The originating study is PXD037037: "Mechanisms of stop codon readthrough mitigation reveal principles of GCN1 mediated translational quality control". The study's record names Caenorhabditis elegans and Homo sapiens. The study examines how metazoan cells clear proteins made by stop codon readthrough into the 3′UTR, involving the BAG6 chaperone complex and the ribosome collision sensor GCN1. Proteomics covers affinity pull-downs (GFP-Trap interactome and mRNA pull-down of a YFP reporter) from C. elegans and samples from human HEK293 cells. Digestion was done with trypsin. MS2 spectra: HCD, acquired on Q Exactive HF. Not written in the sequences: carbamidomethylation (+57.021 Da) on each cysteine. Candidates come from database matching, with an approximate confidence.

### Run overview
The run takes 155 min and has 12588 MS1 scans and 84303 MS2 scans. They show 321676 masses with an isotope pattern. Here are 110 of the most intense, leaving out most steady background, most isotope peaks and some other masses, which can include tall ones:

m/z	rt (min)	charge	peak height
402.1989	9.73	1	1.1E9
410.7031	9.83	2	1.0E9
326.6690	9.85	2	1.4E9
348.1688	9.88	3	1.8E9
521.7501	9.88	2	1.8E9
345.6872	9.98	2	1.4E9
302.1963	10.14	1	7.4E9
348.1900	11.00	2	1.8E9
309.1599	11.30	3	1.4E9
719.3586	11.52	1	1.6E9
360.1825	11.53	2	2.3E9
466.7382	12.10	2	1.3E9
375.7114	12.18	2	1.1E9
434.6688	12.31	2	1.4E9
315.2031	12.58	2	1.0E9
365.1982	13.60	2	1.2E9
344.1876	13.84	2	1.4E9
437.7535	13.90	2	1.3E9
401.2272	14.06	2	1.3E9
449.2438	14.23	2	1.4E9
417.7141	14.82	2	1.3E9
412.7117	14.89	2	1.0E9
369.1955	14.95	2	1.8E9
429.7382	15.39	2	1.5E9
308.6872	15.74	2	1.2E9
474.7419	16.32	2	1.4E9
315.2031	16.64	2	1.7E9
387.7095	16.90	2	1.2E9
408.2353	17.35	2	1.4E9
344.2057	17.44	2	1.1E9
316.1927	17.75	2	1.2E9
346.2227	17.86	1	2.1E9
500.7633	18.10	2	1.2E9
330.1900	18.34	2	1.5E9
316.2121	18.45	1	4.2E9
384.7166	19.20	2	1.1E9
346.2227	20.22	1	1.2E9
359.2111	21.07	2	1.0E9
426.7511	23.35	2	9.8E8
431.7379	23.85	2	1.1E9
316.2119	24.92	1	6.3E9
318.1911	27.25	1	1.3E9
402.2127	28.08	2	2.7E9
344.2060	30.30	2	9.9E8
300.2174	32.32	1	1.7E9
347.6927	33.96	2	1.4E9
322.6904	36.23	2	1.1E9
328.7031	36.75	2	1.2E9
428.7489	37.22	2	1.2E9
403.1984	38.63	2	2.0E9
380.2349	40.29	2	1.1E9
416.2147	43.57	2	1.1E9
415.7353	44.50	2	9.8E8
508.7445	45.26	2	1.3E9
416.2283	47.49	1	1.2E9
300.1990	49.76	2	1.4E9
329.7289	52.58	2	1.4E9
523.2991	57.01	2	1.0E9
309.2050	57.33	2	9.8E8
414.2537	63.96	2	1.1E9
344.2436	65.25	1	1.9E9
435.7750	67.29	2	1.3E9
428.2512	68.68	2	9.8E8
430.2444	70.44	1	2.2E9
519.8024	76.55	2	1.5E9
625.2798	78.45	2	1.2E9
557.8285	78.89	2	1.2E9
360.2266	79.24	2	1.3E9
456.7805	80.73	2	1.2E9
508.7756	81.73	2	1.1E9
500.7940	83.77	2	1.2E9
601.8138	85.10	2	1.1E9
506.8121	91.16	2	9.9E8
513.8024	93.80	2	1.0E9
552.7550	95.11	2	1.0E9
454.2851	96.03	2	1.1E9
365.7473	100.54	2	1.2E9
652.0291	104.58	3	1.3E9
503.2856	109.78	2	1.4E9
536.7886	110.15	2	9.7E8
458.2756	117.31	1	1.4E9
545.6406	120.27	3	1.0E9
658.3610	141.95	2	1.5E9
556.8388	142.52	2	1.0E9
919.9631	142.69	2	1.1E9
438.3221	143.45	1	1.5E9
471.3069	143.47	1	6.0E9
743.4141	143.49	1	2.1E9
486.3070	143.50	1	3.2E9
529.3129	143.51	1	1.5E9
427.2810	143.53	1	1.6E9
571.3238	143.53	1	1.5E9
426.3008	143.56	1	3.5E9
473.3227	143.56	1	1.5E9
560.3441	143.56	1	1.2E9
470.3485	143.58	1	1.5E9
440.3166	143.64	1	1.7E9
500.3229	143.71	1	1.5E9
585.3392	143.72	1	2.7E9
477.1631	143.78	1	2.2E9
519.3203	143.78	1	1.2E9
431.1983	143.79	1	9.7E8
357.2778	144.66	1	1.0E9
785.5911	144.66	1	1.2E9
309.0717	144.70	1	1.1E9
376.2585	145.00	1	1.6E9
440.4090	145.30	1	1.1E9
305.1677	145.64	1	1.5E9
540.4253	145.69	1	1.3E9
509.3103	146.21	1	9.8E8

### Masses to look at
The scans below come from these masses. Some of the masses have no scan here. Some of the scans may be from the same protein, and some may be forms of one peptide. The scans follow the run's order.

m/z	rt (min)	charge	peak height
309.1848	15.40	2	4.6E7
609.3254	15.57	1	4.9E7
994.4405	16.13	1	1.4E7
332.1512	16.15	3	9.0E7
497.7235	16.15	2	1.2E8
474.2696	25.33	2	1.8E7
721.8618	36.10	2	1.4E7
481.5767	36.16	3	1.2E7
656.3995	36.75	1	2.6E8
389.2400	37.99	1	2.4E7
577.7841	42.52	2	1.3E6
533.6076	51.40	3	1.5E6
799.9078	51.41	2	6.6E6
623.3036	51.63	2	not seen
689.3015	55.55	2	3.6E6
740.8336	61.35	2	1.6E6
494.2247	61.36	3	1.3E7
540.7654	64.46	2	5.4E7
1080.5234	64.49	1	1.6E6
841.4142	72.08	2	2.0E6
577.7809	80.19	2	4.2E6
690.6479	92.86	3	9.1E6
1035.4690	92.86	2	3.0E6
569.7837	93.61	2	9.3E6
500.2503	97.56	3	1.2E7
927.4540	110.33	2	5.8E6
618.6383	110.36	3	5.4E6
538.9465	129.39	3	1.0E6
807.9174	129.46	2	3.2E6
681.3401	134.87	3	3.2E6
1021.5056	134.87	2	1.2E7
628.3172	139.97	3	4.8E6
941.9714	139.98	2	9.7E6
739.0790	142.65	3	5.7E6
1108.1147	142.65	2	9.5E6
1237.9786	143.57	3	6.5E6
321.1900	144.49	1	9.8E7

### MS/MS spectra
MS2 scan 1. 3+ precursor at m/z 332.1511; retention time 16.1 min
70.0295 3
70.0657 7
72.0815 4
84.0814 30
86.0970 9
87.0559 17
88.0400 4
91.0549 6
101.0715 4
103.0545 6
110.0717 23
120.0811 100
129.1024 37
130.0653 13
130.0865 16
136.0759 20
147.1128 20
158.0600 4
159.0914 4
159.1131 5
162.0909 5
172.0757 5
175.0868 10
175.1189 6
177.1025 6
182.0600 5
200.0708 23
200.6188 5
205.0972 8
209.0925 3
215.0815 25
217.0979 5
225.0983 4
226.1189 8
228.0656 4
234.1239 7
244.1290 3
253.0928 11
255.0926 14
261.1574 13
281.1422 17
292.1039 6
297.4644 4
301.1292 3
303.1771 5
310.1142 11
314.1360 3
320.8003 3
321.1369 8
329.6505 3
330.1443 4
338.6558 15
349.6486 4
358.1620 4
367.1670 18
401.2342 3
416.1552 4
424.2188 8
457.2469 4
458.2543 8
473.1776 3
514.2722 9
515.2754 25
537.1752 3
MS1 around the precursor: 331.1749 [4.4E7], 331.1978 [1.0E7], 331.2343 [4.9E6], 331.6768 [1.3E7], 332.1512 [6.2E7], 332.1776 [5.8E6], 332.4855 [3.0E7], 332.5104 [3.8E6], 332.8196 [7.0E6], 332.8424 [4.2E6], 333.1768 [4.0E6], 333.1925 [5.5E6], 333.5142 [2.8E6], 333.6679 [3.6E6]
Peak annotations: 84.08 immonium K-NH3, 87.06 a1, 88.04 immonium D, 110.07 immonium H, 120.08 immonium F, 129.10 y1-H2O, 130.09 y1-NH3, 136.08 immonium Y, 147.11 y1, 177.10 int. FG-CO, 205.10 int. FG, 225.10 int. DH-CO, 234.12 a2, 244.13 y2-NH3, 253.09 int. DH, 261.16 y2, 281.14 y4++, 301.13 b3-H2O, 310.11 int. GDH, 329.65 y5-H2O++, 330.14 y5-NH3++, 338.66 y5++, 358.16 y6-H2O++, 367.17 y6++, 416.16 b4-H2O, 424.22 y3, 473.18 int. GDHY
Candidate peptides: {"NFGDHYNK": "99%"}
From: Polyadenylate-binding protein (Q17350)

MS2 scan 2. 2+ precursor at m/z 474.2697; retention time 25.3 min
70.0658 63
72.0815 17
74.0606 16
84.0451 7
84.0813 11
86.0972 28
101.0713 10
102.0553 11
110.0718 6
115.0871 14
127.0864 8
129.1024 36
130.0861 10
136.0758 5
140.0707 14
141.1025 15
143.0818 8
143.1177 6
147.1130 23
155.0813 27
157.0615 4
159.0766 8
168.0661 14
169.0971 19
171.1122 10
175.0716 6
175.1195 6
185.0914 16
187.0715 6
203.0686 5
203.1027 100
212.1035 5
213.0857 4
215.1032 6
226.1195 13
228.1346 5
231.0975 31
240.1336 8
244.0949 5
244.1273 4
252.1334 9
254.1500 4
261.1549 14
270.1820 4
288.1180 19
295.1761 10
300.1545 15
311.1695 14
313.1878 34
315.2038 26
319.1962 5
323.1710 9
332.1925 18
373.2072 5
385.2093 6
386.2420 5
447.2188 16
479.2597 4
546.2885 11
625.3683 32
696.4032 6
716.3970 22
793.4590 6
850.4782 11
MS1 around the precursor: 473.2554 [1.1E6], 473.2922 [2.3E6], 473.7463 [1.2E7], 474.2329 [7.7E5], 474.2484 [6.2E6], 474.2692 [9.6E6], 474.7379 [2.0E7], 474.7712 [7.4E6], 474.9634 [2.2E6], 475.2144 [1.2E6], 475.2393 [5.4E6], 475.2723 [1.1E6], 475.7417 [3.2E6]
Peak annotations: 70.07 immonium P, 84.08 immonium K-NH3, 127.09 a2, 129.10 y1-H2O, 130.09 y1-NH3, 147.11 y1, 155.08 b2, 226.12 int. GPA, 240.13 int. APA, 252.13 b3, 295.18 a4, 311.17 int. APAA, 313.19 y7++, 315.20 y3, 323.17 b4, 386.24 y4, 479.26 int. PAPAAA, 625.37 y7, 696.40 y8, 793.46 y9, 850.48 y10
Candidate peptides: {"PGPAPAAAPAK": "99%"}
From: glutamate--tRNA ligase (ears-1, Q23315)

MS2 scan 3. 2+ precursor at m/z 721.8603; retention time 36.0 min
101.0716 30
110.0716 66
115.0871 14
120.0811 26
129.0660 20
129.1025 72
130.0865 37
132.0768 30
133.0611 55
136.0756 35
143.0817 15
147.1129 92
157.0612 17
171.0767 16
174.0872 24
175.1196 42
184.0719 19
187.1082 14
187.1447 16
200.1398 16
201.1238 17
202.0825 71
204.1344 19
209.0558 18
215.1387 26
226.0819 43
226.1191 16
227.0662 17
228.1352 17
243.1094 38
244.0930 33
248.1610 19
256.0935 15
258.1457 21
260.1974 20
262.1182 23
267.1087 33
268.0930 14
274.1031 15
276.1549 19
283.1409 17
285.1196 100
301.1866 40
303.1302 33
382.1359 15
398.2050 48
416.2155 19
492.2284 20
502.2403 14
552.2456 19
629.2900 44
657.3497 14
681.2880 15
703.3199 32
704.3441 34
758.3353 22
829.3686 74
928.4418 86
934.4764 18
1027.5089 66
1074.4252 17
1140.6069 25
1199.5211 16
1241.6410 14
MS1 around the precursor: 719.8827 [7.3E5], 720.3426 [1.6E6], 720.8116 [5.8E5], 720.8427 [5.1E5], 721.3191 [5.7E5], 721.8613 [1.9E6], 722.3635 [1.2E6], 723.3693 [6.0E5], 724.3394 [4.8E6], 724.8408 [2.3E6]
Peak annotations: 110.07 immonium H, 129.10 y1-H2O, 130.09 y1-NH3, 147.11 y1, 174.09 a2, 184.07 b2-H2O, 187.14 int. TL-CO, 202.08 b2, 215.14 int. TL, 248.16 y2, 267.11 int. EH, 285.12 b3-H2O, 303.13 b3, 382.14 int. EHD, 398.21 b4-H2O, 416.22 b4, 492.23 y4, 629.29 y5, 758.34 y6, 829.37 y7, 928.44 y8, 1027.51 y9, 1241.64 y11
Candidate peptides: {"NSTLVVAEHDETK": "99%"}
From: Probable electron transfer flavoprotein subunit alpha, mitochondrial (F27D4.1, Q93615)

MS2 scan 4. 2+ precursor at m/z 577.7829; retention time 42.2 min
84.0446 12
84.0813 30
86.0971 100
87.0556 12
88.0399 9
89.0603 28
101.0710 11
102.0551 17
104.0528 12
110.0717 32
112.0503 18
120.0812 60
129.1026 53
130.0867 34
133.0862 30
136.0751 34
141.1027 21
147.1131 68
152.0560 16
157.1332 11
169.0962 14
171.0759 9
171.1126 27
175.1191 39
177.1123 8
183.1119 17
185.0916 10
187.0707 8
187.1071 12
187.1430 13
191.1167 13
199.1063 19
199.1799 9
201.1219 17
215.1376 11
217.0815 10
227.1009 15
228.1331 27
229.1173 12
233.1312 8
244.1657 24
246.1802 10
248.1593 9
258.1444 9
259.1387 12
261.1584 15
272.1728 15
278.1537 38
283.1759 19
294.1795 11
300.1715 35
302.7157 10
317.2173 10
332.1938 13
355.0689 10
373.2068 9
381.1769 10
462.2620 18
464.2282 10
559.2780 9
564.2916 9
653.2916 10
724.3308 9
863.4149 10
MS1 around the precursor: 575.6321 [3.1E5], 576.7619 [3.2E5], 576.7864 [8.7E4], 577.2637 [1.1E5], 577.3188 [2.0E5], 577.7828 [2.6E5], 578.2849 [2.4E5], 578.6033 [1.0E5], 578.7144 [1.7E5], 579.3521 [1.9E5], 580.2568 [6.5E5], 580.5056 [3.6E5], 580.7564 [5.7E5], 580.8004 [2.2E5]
Peak annotations: none
Candidate peptides: no reliable match

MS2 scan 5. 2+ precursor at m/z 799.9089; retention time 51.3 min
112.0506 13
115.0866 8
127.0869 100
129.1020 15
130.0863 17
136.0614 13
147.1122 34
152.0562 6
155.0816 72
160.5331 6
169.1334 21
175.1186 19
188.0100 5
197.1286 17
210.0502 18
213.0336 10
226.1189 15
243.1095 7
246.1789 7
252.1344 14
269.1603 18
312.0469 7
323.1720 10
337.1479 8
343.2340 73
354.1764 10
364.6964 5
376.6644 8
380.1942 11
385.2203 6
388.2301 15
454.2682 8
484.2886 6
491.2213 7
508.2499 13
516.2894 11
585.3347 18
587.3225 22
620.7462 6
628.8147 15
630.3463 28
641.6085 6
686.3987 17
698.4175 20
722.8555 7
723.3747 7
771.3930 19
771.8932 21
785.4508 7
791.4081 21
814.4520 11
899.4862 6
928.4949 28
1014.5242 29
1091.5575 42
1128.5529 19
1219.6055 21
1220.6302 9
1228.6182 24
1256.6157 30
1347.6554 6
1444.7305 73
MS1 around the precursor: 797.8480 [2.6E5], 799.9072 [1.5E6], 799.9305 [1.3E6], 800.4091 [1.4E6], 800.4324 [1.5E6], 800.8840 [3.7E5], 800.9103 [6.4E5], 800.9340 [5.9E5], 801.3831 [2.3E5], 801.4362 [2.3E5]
Peak annotations: 127.09 a2, 155.08 b2, 175.12 y1, 226.12 int. PQ, 243.11 int. NQ, 252.13 b3, 323.17 int. PPQ, 354.18 int. PQQ, 380.19 b4, 388.23 y4, 491.22 b5-NH3, 508.25 b5, 516.29 y5, 587.32 y6, 686.40 y7, 771.39 y14++, 771.89 y14++ M+1, 814.45 y8, 928.49 y9, 1091.56 y10, 1219.61 y11, 1444.73 y13
Candidate peptides: {"GPPQQYNQVAQGGVR": "99%"}
From: Polyadenylate-binding protein (Q17350)

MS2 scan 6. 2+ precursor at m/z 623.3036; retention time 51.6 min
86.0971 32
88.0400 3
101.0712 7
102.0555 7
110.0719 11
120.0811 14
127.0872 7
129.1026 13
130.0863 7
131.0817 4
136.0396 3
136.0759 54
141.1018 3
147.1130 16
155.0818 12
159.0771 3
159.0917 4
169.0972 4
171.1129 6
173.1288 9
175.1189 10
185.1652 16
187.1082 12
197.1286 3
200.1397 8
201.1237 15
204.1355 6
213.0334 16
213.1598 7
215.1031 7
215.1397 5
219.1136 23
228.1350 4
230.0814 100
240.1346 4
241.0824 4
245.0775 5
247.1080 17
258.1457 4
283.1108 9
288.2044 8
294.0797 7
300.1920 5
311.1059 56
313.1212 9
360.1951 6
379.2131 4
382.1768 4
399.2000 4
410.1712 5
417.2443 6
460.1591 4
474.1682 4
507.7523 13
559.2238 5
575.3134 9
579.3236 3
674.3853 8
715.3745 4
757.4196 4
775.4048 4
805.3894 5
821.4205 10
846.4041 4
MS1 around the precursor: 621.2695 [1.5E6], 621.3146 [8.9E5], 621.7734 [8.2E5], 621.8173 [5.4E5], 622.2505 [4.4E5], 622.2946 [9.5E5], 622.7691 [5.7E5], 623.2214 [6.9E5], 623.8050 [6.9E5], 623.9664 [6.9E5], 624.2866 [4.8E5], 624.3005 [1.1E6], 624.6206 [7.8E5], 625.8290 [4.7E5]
Peak annotations: none
Candidate peptides: no reliable match

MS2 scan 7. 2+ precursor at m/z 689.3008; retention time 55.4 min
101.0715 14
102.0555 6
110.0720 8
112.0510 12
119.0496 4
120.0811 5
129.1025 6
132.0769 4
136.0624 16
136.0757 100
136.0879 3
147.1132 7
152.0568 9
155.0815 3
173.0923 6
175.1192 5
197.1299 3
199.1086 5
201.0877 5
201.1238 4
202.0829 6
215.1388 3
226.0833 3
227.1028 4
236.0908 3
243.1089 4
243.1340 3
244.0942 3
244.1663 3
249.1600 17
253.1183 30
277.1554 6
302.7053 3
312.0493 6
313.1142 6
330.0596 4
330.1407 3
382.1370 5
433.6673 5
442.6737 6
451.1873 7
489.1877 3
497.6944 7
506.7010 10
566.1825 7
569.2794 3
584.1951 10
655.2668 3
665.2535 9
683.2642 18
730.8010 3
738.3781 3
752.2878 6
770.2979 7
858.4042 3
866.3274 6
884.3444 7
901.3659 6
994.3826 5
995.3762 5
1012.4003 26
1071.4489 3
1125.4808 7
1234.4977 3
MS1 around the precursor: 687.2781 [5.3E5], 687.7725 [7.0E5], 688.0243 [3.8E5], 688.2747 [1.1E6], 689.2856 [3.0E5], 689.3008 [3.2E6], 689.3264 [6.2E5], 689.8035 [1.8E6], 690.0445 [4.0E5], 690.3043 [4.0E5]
Peak annotations: 101.07 immonium Q, 102.06 a1, 110.07 immonium H, 136.08 immonium Y, 202.08 int. SN, 243.11 int. NQ, 249.16 int. LY-CO, 253.12 y2, 277.16 int. LY, 330.14 int. SNQ, 382.14 b3, 433.67 b8-H2O++, 442.67 b8++, 497.69 b9-H2O++, 506.70 b9++, 566.18 b5-H2O, 584.20 b5, 655.27 a6, 665.25 b6-H2O, 683.26 b6, 752.29 b7-H2O, 770.30 b7, 866.33 b8-H2O, 884.34 b8, 994.38 b9-H2O, 995.38 b9-NH3, 1012.40 b9, 1125.48 b10
Candidate peptides: {"EDHSDVSNQLYA": "99%"}
From: V-type proton ATPase subunit B 1 (vha-12, Q19626)

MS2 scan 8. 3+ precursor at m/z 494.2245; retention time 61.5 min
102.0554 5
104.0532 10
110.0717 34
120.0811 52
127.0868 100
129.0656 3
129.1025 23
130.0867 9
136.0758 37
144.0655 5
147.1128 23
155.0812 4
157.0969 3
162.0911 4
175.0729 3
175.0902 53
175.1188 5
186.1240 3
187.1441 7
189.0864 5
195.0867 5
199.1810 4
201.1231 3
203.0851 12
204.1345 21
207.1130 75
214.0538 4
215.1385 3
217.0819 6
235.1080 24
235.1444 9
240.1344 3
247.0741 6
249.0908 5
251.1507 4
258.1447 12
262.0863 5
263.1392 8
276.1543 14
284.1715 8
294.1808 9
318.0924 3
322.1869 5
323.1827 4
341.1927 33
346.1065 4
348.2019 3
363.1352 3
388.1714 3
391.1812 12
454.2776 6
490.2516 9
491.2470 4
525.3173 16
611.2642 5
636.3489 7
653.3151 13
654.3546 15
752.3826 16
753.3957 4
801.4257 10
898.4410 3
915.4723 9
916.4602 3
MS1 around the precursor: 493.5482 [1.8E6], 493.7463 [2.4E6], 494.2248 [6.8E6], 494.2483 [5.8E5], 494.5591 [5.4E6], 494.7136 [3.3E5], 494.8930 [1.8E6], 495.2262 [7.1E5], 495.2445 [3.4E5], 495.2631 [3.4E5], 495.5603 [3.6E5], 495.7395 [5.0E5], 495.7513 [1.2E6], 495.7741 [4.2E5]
Peak annotations: 102.06 immonium E, 104.05 immonium M, 110.07 immonium H, 120.08 immonium F, 129.10 y1-H2O, 130.09 y1-NH3, 147.11 y1, 175.09 a2, 186.12 y2-H2O, 203.09 b2, 204.13 y2, 322.19 int. ALH, 323.18 y3-H2O, 341.19 y3, 363.14 int. TM[+15.9949]N, 454.28 y4, 525.32 y5, 636.35 y6-H2O, 654.35 y6, 801.43 y7, 898.44 y8-NH3, 915.47 y8
Candidate peptides: {"AMDTM[+15.9949]NFEALHGK": "98%"}
From: Polyadenylate-binding protein (Q17350)

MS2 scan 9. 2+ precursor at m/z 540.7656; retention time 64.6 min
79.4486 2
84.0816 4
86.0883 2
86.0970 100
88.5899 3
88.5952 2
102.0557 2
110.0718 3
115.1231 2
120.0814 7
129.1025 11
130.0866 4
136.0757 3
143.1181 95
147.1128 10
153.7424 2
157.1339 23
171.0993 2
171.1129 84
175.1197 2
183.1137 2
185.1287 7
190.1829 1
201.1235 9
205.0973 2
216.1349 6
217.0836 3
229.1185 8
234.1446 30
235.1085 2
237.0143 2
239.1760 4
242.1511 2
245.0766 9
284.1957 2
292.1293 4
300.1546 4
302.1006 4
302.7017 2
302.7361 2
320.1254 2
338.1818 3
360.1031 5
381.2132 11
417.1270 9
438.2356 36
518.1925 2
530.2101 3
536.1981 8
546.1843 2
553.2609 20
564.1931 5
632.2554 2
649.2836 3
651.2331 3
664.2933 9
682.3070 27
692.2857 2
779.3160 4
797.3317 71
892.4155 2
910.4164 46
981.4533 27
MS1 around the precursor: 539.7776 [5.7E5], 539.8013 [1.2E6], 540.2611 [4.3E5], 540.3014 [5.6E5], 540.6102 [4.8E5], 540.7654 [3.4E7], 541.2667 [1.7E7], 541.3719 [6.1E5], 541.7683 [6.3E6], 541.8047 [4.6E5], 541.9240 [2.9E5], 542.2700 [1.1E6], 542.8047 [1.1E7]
Peak annotations: 84.08 immonium K-NH3, 86.10 immonium L/I, 102.06 immonium E, 120.08 immonium F, 129.10 y1-H2O, 130.09 y1-NH3, 143.12 a2, 147.11 y1, 157.13 int. AI-CO, 171.11 b2, 185.13 int. AI, 201.12 int. ID-CO, 205.10 int. GF, 216.13 y2-H2O, 217.08 int. DE-CO, 229.12 int. ID, 234.14 y2, 235.11 int. FS, 245.08 int. DE, 284.20 b3, 292.13 int. GFS, 300.15 int. AID, 302.10 int. EDG, 320.13 int. DGF, 360.10 int. DED, 381.21 y3, 417.13 int. DEDG, 438.24 y4, 553.26 y5, 664.29 y6-H2O, 682.31 y6, 779.32 y7-H2O, 797.33 y7, 910.42 y8, 981.45 y9
Candidate peptides: {"VAIDEDGFSK": "99%"}
From: Polyadenylate-binding protein (Q17350)

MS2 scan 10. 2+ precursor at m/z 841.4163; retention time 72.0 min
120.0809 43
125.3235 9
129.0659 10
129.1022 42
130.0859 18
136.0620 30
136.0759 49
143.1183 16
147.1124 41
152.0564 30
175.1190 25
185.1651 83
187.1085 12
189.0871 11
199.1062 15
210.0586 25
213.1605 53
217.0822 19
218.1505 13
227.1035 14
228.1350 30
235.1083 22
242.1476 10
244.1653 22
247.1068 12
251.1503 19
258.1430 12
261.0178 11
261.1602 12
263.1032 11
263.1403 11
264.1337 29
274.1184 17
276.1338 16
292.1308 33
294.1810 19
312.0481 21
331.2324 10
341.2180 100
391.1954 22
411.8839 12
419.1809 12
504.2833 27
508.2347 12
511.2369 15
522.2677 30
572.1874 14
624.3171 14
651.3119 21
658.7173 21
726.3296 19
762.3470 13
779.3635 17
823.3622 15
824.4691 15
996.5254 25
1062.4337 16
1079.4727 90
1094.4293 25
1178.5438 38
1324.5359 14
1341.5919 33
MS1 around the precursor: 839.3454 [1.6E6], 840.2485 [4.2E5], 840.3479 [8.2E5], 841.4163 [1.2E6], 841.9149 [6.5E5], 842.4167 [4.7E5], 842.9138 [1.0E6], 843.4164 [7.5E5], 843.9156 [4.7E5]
Peak annotations: 120.08 immonium F, 129.10 y1-H2O, 130.09 y1-NH3, 136.08 immonium Y, 147.11 y1, 185.17 a2, 213.16 b2, 228.14 int. VQ, 263.14 int. YV, 264.13 int. QY-CO, 292.13 int. QY, 294.18 y2, 341.22 b3, 391.20 y3-NH3, 504.28 b4, 522.27 y4, 651.31 y5, 726.33 y12-H2O++, 762.35 y6-NH3, 779.36 y6, 1062.43 y9-NH3, 1079.47 y9, 1178.54 y10, 1341.59 y11
Candidate peptides: {"LVQYVGNEQENNFK": "99%"}
From: Nematode Specific Peptide family (nsph-1.2, O45708)

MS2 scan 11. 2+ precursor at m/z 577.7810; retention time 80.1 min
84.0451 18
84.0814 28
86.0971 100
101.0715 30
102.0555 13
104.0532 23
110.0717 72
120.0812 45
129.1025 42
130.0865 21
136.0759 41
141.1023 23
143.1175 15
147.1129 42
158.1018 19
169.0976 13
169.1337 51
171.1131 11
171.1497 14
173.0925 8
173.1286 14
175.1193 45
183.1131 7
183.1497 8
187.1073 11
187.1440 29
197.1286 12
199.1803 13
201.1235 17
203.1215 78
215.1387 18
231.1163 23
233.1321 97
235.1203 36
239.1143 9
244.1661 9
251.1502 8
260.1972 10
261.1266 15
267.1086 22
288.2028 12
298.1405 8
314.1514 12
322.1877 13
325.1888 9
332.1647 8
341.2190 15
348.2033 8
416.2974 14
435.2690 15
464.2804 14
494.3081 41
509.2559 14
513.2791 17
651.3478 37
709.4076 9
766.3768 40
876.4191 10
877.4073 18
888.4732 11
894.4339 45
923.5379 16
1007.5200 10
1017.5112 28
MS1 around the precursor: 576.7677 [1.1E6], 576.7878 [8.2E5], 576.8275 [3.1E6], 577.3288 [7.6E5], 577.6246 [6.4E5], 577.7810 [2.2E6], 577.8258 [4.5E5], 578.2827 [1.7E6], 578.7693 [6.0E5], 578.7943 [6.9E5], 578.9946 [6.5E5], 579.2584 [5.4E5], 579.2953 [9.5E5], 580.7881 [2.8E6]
Peak annotations: 84.05 immonium E-H2O, 86.10 immonium L/I, 101.07 immonium Q, 102.06 immonium E, 104.05 immonium M, 120.08 immonium F, 175.12 y1, 197.13 b2-CH4SO, 233.13 a2, 261.13 b2, 322.19 y2, 325.19 b3-CH4SO, 435.27 y3, 651.35 y5, 766.38 y6, 876.42 y7-H2O, 877.41 y7-NH3, 894.43 y7, 1007.52 y8
Candidate peptides: {"M[+15.9949]LQDSELFR": "99%"}
From: Polyadenylate-binding protein (Q17350)

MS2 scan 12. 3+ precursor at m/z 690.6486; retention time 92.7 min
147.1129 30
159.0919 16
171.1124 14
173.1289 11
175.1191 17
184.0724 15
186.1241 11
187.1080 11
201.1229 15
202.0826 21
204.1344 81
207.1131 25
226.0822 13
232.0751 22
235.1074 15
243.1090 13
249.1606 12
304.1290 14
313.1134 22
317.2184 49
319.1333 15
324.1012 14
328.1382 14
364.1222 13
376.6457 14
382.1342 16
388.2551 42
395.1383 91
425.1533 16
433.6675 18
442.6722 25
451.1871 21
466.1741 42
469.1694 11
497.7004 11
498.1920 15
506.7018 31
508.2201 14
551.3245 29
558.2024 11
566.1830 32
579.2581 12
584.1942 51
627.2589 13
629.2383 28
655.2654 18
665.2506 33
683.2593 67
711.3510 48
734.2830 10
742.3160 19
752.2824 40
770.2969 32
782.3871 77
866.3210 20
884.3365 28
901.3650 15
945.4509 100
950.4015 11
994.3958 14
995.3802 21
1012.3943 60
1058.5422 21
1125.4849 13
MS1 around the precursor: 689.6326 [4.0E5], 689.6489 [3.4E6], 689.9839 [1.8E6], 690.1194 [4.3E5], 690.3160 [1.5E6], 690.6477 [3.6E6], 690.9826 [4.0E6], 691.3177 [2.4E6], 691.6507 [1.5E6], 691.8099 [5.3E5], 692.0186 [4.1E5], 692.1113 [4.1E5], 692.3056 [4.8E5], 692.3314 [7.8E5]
Against scan 7, the neutral mass is about 692.34 Da heavier. Recurring here: that scan's b5, b6, b7, b8, b8++, b9, b9++ and b10. Moved by the same mass: scan 7's y2 to 945.45 (y8 here).
Peak annotations: 147.11 y1, 171.11 int. IG, 184.07 int. SN-H2O, 186.12 y2-H2O, 187.11 y2-NH3, 202.08 int. SN, 204.13 y2, 207.11 int. YA-CO, 226.08 b4-H2O++, 232.08 int. AC, 235.11 int. YA, 243.11 int. NQ, 317.22 y3, 324.10 int. CY, 364.12 b3-H2O, 376.65 b7-H2O++, 382.13 b3, 388.26 y4, 395.14 int. YAC, 433.67 b8-H2O++, 442.67 b8++, 466.17 int. ACYA, 469.17 b4, 497.70 b9-H2O++, 498.19 b9-NH3++, 506.70 b9++, 508.22 int. LYAC, 551.32 y5, 558.20 int. YACY, 566.18 b5-H2O, 584.19 b5, 655.27 a6, 665.25 b6-H2O, 683.26 b6, 711.35 y6, 752.28 b7-H2O, 770.30 b7, 782.39 y7, 866.32 b8-H2O, 884.34 b8, 945.45 y8, 994.40 b9-H2O, 995.38 b9-NH3, 1012.39 b9, 1058.54 y9, 1125.48 b10
Candidate peptides: {"EDHSDVSNQLYACYAIGK": "99%"}
From: V-type proton ATPase subunit B 1 (vha-12, Q19626)

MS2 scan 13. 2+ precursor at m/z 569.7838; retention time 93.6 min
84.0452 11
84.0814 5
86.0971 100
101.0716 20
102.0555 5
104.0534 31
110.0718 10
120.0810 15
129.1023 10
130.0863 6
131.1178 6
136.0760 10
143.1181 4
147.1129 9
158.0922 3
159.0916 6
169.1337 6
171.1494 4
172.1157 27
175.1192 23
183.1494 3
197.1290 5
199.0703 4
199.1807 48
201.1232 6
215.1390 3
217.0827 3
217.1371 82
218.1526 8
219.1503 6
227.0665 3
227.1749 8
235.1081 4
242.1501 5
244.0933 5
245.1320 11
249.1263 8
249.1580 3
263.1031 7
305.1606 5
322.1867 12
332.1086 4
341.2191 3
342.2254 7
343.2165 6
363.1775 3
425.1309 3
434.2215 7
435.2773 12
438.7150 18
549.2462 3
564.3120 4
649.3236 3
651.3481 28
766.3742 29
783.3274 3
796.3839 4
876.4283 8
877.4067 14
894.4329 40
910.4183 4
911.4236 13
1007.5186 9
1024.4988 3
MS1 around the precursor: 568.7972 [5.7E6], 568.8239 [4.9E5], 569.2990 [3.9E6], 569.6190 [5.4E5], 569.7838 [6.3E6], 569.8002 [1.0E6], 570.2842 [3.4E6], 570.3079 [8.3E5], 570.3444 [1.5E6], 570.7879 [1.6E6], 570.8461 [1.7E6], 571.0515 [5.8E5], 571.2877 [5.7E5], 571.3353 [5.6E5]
Relative to scan 11, the neutral mass is about 15.99 Da lighter. The peaks in common include that scan's y1, y2, y5, y6, y7 and y8. Moved by the same mass: that scan's b2 to 245.13.
Peak annotations: 84.05 immonium E-H2O, 86.10 immonium L/I, 101.07 immonium Q, 102.06 immonium E, 104.05 immonium M, 120.08 immonium F, 158.09 y1-NH3, 175.12 y1, 199.07 int. SE-H2O, 217.08 int. SE, 217.14 a2, 242.15 int. LQ, 244.09 int. QD, 245.13 b2, 305.16 y2-NH3, 322.19 y2, 332.11 int. DSE, 438.72 y7-H2O++, 564.31 y4, 651.35 y5, 766.37 y6, 876.43 y7-H2O, 877.41 y7-NH3, 894.43 y7, 1007.52 y8
Candidate peptides: {"MLQDSELFR": "99%"}
From: Polyadenylate-binding protein (Q17350)

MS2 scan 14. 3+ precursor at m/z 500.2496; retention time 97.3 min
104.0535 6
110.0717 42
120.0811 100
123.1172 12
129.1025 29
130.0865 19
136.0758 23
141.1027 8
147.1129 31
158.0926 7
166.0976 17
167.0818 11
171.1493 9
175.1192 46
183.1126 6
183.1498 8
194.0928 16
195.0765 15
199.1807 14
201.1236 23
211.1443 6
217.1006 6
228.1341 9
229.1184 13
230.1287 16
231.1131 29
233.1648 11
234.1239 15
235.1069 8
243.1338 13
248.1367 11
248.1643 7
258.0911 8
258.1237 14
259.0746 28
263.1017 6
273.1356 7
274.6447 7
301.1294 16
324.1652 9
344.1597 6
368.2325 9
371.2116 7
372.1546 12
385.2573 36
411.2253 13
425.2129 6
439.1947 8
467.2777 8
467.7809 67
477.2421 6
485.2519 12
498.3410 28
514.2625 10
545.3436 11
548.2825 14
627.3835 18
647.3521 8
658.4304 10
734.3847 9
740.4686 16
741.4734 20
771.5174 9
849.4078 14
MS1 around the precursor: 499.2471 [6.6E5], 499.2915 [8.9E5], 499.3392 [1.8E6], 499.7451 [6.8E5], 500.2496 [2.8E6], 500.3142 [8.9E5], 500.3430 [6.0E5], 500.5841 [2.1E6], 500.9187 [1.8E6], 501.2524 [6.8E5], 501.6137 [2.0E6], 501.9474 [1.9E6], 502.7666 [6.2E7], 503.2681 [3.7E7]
Peak annotations: 110.07 immonium H, 120.08 immonium F, 129.10 y1-H2O, 130.09 y1-NH3, 136.08 immonium Y, 147.11 y1, 248.14 a2, 248.16 y2, 258.12 b2-H2O, 274.64 y4++, 324.17 int. SVH, 371.21 b3-H2O, 411.23 y3, 425.21 y7++, 439.19 int. DSVH, 485.25 b4-H2O, 548.28 y4, 647.35 y5, 734.38 y6, 849.41 y7
Candidate peptides: {"QFINFDSVHYTK": "99%"}
From: glutamate--tRNA ligase (ears-1, Q23315)

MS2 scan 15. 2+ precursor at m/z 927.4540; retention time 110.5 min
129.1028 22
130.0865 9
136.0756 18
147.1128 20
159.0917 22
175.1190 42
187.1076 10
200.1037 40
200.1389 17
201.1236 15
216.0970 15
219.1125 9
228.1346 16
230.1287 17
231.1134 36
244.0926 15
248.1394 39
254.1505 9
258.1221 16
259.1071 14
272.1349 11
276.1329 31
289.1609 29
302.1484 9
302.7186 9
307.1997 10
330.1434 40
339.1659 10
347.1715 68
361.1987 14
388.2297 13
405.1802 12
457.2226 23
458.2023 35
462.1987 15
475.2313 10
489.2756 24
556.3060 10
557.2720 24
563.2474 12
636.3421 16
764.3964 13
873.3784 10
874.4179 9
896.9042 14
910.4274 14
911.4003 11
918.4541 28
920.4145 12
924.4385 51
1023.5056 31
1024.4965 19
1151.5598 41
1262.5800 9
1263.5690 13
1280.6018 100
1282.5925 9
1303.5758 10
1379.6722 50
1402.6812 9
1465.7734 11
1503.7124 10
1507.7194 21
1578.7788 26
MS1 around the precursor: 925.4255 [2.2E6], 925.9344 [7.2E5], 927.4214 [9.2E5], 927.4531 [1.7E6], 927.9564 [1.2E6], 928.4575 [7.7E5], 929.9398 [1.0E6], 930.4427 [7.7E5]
Peak annotations: 175.12 y1, 200.10 int. AQ, 200.14 int. QV-CO, 201.12 int. TV, 219.11 int. FA, 228.13 int. QV, 248.14 a2, 258.12 b2-H2O, 259.11 b2-NH3, 272.13 y2-NH3, 276.13 b2, 289.16 y2, 330.14 b3-NH3, 347.17 b3, 388.23 y3, 457.22 b4-H2O, 458.20 b4-NH3, 475.23 b4, 489.28 y4, 557.27 b5-NH3, 636.34 y5, 764.40 y6, 918.45 precursor-H2O++, 924.44 y7, 1023.51 y8, 1151.56 y9, 1262.58 y10-H2O, 1263.57 y10-NH3, 1280.60 y10, 1379.67 y11, 1507.72 y12, 1578.78 y13
Candidate peptides: {"QFAQVEQVCQFTVNR": "99%"}
From: LYSozyme (lys-8, Q09975)

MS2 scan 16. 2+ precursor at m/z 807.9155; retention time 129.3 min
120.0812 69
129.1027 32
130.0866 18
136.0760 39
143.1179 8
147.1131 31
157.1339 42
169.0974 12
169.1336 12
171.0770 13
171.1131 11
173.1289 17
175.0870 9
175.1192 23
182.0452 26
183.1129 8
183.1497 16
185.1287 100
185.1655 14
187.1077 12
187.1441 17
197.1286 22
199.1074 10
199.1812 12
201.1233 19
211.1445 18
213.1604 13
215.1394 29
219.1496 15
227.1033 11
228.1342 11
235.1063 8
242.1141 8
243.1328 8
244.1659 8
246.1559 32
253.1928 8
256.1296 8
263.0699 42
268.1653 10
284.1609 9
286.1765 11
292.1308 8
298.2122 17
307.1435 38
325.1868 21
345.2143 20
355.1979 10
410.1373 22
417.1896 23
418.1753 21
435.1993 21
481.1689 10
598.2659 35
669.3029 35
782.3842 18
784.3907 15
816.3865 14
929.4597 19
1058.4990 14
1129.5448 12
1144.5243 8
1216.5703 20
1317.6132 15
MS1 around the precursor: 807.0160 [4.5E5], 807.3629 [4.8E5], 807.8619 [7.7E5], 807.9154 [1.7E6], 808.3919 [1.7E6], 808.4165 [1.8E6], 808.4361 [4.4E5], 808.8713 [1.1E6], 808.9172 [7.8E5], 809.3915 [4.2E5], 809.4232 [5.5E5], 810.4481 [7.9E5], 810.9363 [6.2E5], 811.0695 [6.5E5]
Peak annotations: 120.08 immonium F, 129.10 y1-H2O, 130.09 y1-NH3, 136.08 immonium Y, 147.11 y1, 157.13 a2, 185.13 b2, 187.14 int. LT-CO, 197.13 int. LT-H2O, 215.14 int. LT, 235.11 int. AY, 268.17 int. ALT-H2O, 286.18 int. ALT, 292.13 int. YQ, 298.21 b3, 307.14 y2, 417.19 y3-H2O, 418.18 y3-NH3, 435.20 y3, 598.27 y4, 669.30 y5, 782.38 y6, 929.46 y7, 1058.50 y8, 1129.54 y9, 1216.57 y10, 1317.61 y11
Candidate peptides: {"IALTSAEFLAYQCK": "99%"}
From: V-type proton ATPase subunit B 1 (vha-12, Q19626)

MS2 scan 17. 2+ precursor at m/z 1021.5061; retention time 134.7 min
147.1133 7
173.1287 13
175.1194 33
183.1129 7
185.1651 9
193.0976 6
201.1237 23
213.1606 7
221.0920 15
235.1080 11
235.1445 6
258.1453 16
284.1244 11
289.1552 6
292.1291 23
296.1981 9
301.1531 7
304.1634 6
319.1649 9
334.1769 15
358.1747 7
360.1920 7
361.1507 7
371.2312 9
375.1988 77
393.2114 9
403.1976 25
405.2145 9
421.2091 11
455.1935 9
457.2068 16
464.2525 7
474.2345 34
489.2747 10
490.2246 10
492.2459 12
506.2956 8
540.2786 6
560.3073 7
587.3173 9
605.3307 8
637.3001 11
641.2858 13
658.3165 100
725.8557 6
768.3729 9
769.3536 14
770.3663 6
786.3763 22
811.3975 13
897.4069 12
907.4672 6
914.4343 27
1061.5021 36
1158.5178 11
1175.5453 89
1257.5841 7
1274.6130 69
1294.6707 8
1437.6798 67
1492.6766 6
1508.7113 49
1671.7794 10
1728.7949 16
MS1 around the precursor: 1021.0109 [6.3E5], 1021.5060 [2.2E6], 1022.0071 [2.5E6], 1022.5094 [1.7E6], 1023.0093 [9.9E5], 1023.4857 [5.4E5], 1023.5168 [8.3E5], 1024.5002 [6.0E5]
Peak annotations: 173.13 a2, 175.12 y1, 183.11 b2-H2O, 193.10 int. GY-CO, 201.12 b2, 221.09 int. GY, 235.11 int. YA, 258.15 int. SLG, 284.12 int. PAD, 292.13 int. GYA, 296.20 b3-H2O, 304.16 y2, 334.18 int. LGY, 358.17 y3-NH3, 371.23 b4, 375.20 y3, 405.21 int. LGYA, 421.21 int. SLGY, 455.19 int. GYAY, 490.22 y4, 587.32 b6-H2O, 605.33 b6, 641.29 y6-NH3, 658.32 y6, 769.35 y7-NH3, 786.38 y7, 897.41 y8-NH3, 914.43 y8, 1061.50 y9, 1158.52 y10-NH3, 1175.55 y10, 1257.58 y11-NH3, 1274.61 y11, 1437.68 y12, 1508.71 y13, 1671.78 y14, 1728.79 y15
Candidate peptides: {"LSLGYAYVNFQQPADAER": "99%"}
From: Polyadenylate-binding protein (Q17350)

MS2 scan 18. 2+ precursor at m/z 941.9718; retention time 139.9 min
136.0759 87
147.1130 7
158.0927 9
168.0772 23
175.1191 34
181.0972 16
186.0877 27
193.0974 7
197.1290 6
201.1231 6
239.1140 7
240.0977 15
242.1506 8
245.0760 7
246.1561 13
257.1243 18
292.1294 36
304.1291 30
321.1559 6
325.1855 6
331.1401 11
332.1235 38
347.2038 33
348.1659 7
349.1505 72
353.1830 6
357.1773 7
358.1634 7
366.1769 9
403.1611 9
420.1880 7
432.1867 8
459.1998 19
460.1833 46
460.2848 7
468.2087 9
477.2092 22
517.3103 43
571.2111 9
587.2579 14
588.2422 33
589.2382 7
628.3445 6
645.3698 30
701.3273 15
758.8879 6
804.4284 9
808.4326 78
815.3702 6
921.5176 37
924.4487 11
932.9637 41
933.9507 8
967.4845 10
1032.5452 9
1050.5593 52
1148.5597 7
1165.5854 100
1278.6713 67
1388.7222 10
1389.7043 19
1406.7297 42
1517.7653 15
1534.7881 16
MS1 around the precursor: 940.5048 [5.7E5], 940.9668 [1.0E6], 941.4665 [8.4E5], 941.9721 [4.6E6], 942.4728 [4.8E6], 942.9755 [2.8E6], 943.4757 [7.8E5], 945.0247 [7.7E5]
Peak annotations: 136.08 immonium Y, 158.09 a2, 168.08 b2-H2O, 175.12 y1, 186.09 b2, 242.15 int. QL, 245.08 int. DE, 246.16 y2, 257.12 int. QQ, 292.13 int. YQ, 321.16 a3, 331.14 b3-H2O, 332.12 b3-NH3, 347.20 y3, 349.15 b3, 357.18 int. QLD, 358.16 int. LDE, 420.19 int. YQQ, 459.20 b4-H2O, 460.18 b4-NH3, 460.28 y4, 477.21 b4, 517.31 y5, 587.26 b5-H2O, 588.24 b5-NH3, 628.34 y6-NH3, 645.37 y6, 701.33 b6-NH3, 758.89 y13-H2O++, 808.43 y7, 815.37 b7-H2O, 921.52 y8, 932.96 precursor-H2O++, 1032.55 y9-H2O, 1050.56 y9, 1148.56 y10-NH3, 1165.59 y10, 1278.67 y11, 1388.72 y12-H2O, 1389.70 y12-NH3, 1406.73 y12, 1517.77 y13-NH3, 1534.79 y13
Candidate peptides: {"QGYQQLDEIYQGLTAR": "99%"}
From: LYSozyme (lys-8, Q09975)

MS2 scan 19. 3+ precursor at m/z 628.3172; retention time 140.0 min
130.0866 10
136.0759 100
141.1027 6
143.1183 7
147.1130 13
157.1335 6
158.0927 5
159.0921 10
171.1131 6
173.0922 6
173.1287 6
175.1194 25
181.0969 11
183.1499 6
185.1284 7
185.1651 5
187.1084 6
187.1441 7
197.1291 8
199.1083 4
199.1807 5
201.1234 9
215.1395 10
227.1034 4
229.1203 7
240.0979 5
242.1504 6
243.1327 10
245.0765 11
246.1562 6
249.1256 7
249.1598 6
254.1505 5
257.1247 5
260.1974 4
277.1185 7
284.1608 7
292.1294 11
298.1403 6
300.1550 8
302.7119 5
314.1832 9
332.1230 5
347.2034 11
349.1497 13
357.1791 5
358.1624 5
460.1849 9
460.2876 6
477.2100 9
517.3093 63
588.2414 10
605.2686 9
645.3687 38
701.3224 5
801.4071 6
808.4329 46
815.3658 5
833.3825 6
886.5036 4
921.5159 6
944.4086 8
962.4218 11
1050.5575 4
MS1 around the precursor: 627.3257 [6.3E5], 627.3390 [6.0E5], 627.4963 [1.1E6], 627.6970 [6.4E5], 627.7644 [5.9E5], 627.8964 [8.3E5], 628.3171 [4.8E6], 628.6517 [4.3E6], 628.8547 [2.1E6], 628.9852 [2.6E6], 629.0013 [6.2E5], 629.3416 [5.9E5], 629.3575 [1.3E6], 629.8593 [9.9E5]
The same neutral mass as scan 18, in a different charge state and at about the same time. Recurring here: scan 18's y2, y3, y4, y5, y6, y7, y8 and y9.
Peak annotations: 136.08 immonium Y, 143.12 int. GL-CO, 158.09 a2, 171.11 int. GL, 173.09 int. TA, 175.12 y1, 187.14 int. LT-CO, 197.13 int. LT-H2O, 201.12 int. LD-CO, 215.14 int. LT, 229.12 int. LD, 242.15 int. QL, 243.13 int. EI, 245.08 int. DE, 246.16 y2, 257.12 int. QQ, 292.13 int. YQ, 314.18 y6-H2O++, 332.12 b3-NH3, 347.20 y3, 349.15 b3, 357.18 int. QLD, 358.16 int. LDE, 460.18 b4-NH3, 460.29 y4, 477.21 b4, 517.31 y5, 588.24 b5-NH3, 605.27 b5, 645.37 y6, 701.32 b6-NH3, 808.43 y7, 815.37 b7-H2O, 833.38 b7, 921.52 y8, 944.41 b8-H2O, 962.42 b8, 1050.56 y9
Candidate peptides: {"QGYQQLDEIYQGLTAR": "99%"}
From: LYSozyme (lys-8, Q09975)

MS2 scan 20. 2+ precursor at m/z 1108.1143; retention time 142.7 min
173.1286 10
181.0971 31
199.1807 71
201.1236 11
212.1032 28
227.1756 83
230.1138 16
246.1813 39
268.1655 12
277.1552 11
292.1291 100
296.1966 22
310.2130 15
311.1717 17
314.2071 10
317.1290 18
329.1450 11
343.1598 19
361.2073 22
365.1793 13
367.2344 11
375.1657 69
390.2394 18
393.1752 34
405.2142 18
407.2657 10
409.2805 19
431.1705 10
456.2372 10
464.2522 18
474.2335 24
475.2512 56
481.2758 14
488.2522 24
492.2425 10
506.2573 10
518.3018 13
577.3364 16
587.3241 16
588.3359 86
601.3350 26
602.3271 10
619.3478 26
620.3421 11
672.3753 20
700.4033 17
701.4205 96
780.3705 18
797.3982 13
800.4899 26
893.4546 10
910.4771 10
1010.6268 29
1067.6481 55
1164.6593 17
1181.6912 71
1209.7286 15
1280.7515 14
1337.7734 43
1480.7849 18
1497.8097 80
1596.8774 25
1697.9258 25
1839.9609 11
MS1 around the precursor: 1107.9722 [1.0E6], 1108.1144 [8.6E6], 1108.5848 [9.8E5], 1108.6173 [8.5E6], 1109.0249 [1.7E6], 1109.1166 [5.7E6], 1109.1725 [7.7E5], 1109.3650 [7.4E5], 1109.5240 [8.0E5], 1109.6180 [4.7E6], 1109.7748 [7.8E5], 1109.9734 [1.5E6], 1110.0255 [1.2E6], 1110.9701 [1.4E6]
Peak annotations: 173.13 int. TV-CO, 199.18 a2, 201.12 int. TV, 212.10 int. QT-H2O, 227.18 b2, 230.11 int. QT, 246.18 y2, 268.17 int. GPL, 277.16 int. IY, 292.13 int. YQ, 310.21 int. PLV, 317.13 int. VCG, 329.15 int. NDV, 343.16 int. LND, 361.21 y3, 367.23 int. GPLV, 375.17 int. YQT-H2O, 390.24 b3, 393.18 int. YQT, 405.21 int. IYQ, 431.17 int. CGVN, 475.25 y4, 492.24 int. YQTV, 518.30 b4, 588.34 y5, 601.34 b5-H2O, 619.35 b5, 700.40 b6-H2O, 701.42 y6, 800.49 y7, 1010.63 y9, 1067.65 y10, 1164.66 y11-NH3, 1181.69 y11, 1280.75 y12, 1337.77 y13, 1480.78 y14-NH3, 1497.81 y14, 1596.88 y15, 1697.93 y16
Candidate peptides: {"LIYQTVCGVNGPLVILNDVK": "99%"}
From: V-type proton ATPase subunit B 1 (vha-12, Q19626)

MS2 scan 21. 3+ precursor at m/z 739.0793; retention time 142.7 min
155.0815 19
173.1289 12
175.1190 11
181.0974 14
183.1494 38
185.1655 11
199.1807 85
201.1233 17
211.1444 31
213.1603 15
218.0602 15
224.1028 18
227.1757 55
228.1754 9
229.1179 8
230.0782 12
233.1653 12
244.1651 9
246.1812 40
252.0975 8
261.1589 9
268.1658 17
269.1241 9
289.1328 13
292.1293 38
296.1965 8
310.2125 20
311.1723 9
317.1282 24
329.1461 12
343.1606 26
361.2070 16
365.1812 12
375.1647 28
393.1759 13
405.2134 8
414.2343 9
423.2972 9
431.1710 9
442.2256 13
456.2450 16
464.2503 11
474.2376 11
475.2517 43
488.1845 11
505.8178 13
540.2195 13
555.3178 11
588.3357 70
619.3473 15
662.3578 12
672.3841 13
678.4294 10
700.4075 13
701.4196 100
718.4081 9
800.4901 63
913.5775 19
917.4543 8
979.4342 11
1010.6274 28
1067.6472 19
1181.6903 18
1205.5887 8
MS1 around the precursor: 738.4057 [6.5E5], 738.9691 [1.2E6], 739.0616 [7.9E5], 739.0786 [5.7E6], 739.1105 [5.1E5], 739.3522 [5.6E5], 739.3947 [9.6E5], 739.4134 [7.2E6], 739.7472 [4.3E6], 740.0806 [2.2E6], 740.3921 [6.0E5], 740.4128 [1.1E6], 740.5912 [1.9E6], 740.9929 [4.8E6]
The same neutral mass as scan 20, in a different charge state and at about the same time. Shared peaks include scan 20's y3, y4, y5, y6, y7, y9, y10 and y11.
Peak annotations: 155.08 int. GP, 173.13 int. TV-CO, 183.15 int. PL-CO, 185.17 int. LV-CO, 199.18 a2, 201.12 int. TV, 211.14 int. PL, 213.16 int. LV, 218.06 int. CG, 227.18 b2, 230.08 int. ND, 246.18 y2, 268.17 int. GPL, 269.12 int. NGP, 292.13 int. YQ, 310.21 int. PLV, 317.13 int. VCG, 329.15 int. NDV, 343.16 int. LND, 361.21 y3, 375.16 int. YQT-H2O, 393.18 int. YQT, 405.21 int. IYQ, 423.30 int. PLVI, 431.17 int. CGVN, 456.25 int. ILND, 475.25 y4, 505.82 y9++, 588.34 y5, 619.35 b5, 700.41 b6-H2O, 701.42 y6, 718.41 b6, 800.49 y7, 913.58 y8, 917.45 b8-H2O, 1010.63 y9, 1067.65 y10, 1181.69 y11, 1205.59 b11
Candidate peptides: {"LIYQTVCGVNGPLVILNDVK": "99%"}
From: V-type proton ATPase subunit B 1 (vha-12, Q19626)

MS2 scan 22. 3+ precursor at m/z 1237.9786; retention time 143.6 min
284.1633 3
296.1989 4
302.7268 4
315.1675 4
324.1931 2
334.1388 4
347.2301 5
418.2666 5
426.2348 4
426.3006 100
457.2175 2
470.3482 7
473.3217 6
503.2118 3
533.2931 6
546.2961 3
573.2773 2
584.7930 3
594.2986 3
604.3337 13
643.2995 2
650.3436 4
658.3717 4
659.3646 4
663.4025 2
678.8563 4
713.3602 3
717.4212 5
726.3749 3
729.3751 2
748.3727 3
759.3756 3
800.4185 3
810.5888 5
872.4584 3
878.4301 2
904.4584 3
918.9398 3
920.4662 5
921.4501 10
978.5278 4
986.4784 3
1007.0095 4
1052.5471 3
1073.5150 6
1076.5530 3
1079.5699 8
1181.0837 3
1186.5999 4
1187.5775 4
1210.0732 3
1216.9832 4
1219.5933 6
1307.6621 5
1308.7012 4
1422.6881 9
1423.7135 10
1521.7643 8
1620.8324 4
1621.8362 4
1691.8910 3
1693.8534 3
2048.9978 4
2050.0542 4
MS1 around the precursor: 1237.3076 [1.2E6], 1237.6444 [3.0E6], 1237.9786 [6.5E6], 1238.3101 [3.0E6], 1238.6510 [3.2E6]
Peak annotations: 334.14 int. DFA, 347.23 y3, 418.27 y4, 533.29 y5, 604.33 y6, 717.42 y7, 729.38 b7, 800.42 b8, 978.53 y9, 986.48 b10, 1073.52 b11, 1079.57 y10, 1186.60 b12, 1307.66 y12, 1422.69 y13, 1521.76 y14, 1620.83 y15, 1621.84 y15 M+1, 1691.89 y16, 2050.05 y19-NH3
Candidate peptides: {"IIAQSTDAADSLLGSSIIDFAVVDDLTNFIADAVTK selected as M+2": "90%"}
From: glutamate--tRNA ligase (ears-1, Q23315)

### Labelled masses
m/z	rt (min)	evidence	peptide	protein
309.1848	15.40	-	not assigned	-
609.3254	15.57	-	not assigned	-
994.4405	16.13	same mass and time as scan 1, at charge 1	NFGDHYNK	Polyadenylate-binding protein (Q17350)
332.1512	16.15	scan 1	NFGDHYNK	Polyadenylate-binding protein (Q17350)
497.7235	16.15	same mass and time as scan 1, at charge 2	NFGDHYNK	Polyadenylate-binding protein (Q17350)
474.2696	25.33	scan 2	PGPAPAAAPAK	ears-1
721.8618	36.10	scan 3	NSTLVVAEHDETK	F27D4.1
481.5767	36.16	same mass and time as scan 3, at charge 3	NSTLVVAEHDETK	F27D4.1
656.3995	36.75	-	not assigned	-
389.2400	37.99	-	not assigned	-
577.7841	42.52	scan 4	not assigned	-
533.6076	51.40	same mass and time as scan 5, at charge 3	GPPQQYNQVAQGGVR	Polyadenylate-binding protein (Q17350)
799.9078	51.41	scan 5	GPPQQYNQVAQGGVR	Polyadenylate-binding protein (Q17350)
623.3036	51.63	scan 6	not assigned	-
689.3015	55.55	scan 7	EDHSDVSNQLYA	vha-12
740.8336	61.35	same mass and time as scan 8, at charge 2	AMDTM[+15.9949]NFEALHGK	Polyadenylate-binding protein (Q17350)
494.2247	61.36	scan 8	AMDTM[+15.9949]NFEALHGK	Polyadenylate-binding protein (Q17350)
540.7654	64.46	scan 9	VAIDEDGFSK	Polyadenylate-binding protein (Q17350)
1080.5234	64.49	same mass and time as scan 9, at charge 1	VAIDEDGFSK	Polyadenylate-binding protein (Q17350)
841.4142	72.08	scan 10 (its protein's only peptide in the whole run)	LVQYVGNEQENNFK	nsph-1.2 (rests on one peptide)
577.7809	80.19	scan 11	M[+15.9949]LQDSELFR	Polyadenylate-binding protein (Q17350)
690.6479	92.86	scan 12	EDHSDVSNQLYACYAIGK	vha-12
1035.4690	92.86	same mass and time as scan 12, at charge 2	EDHSDVSNQLYACYAIGK	vha-12
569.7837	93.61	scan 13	MLQDSELFR	Polyadenylate-binding protein (Q17350)
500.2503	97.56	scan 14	QFINFDSVHYTK	ears-1
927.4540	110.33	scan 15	QFAQVEQVCQFTVNR	lys-8
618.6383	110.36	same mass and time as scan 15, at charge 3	QFAQVEQVCQFTVNR	lys-8
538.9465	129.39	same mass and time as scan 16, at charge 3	IALTSAEFLAYQCK	vha-12
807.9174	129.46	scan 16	IALTSAEFLAYQCK	vha-12
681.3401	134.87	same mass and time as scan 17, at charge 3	LSLGYAYVNFQQPADAER	Polyadenylate-binding protein (Q17350)
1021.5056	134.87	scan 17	LSLGYAYVNFQQPADAER	Polyadenylate-binding protein (Q17350)
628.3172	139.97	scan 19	QGYQQLDEIYQGLTAR	lys-8
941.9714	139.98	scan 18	QGYQQLDEIYQGLTAR	lys-8
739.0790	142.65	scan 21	LIYQTVCGVNGPLVILNDVK	vha-12
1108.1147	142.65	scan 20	LIYQTVCGVNGPLVILNDVK	vha-12
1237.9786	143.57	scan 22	IIAQSTDAADSLLGSSIIDFAVVDDLTNFIADAVTK selected as M+2	ears-1
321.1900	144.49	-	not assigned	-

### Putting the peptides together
- Scans 1, 5, 8, 9, 11, 13 and 17: 6 peptides of Polyadenylate-binding protein (Q17350). These scans cover residues 71-101, 151-160, 219-226, 496-510 and 622-630 of its 646 residues.
- Scans 2, 14 and 22: 3 peptides of glutamate--tRNA ligase (ears-1, Q23315). These scans cover residues 61-96, 642-653 and 993-1003 of its 1149 residues.
- Scans 7, 12, 16, 20 and 21: 4 peptides of V-type proton ATPase subunit B 1 (vha-12, Q19626). These scans cover residues 27-46, 257-270 and 393-410 of its 491 residues.
- Scans 15, 18 and 19: 2 peptides of LYSozyme (lys-8, Q09975). These scans cover residues 125-140 and 241-255 of its 286 residues.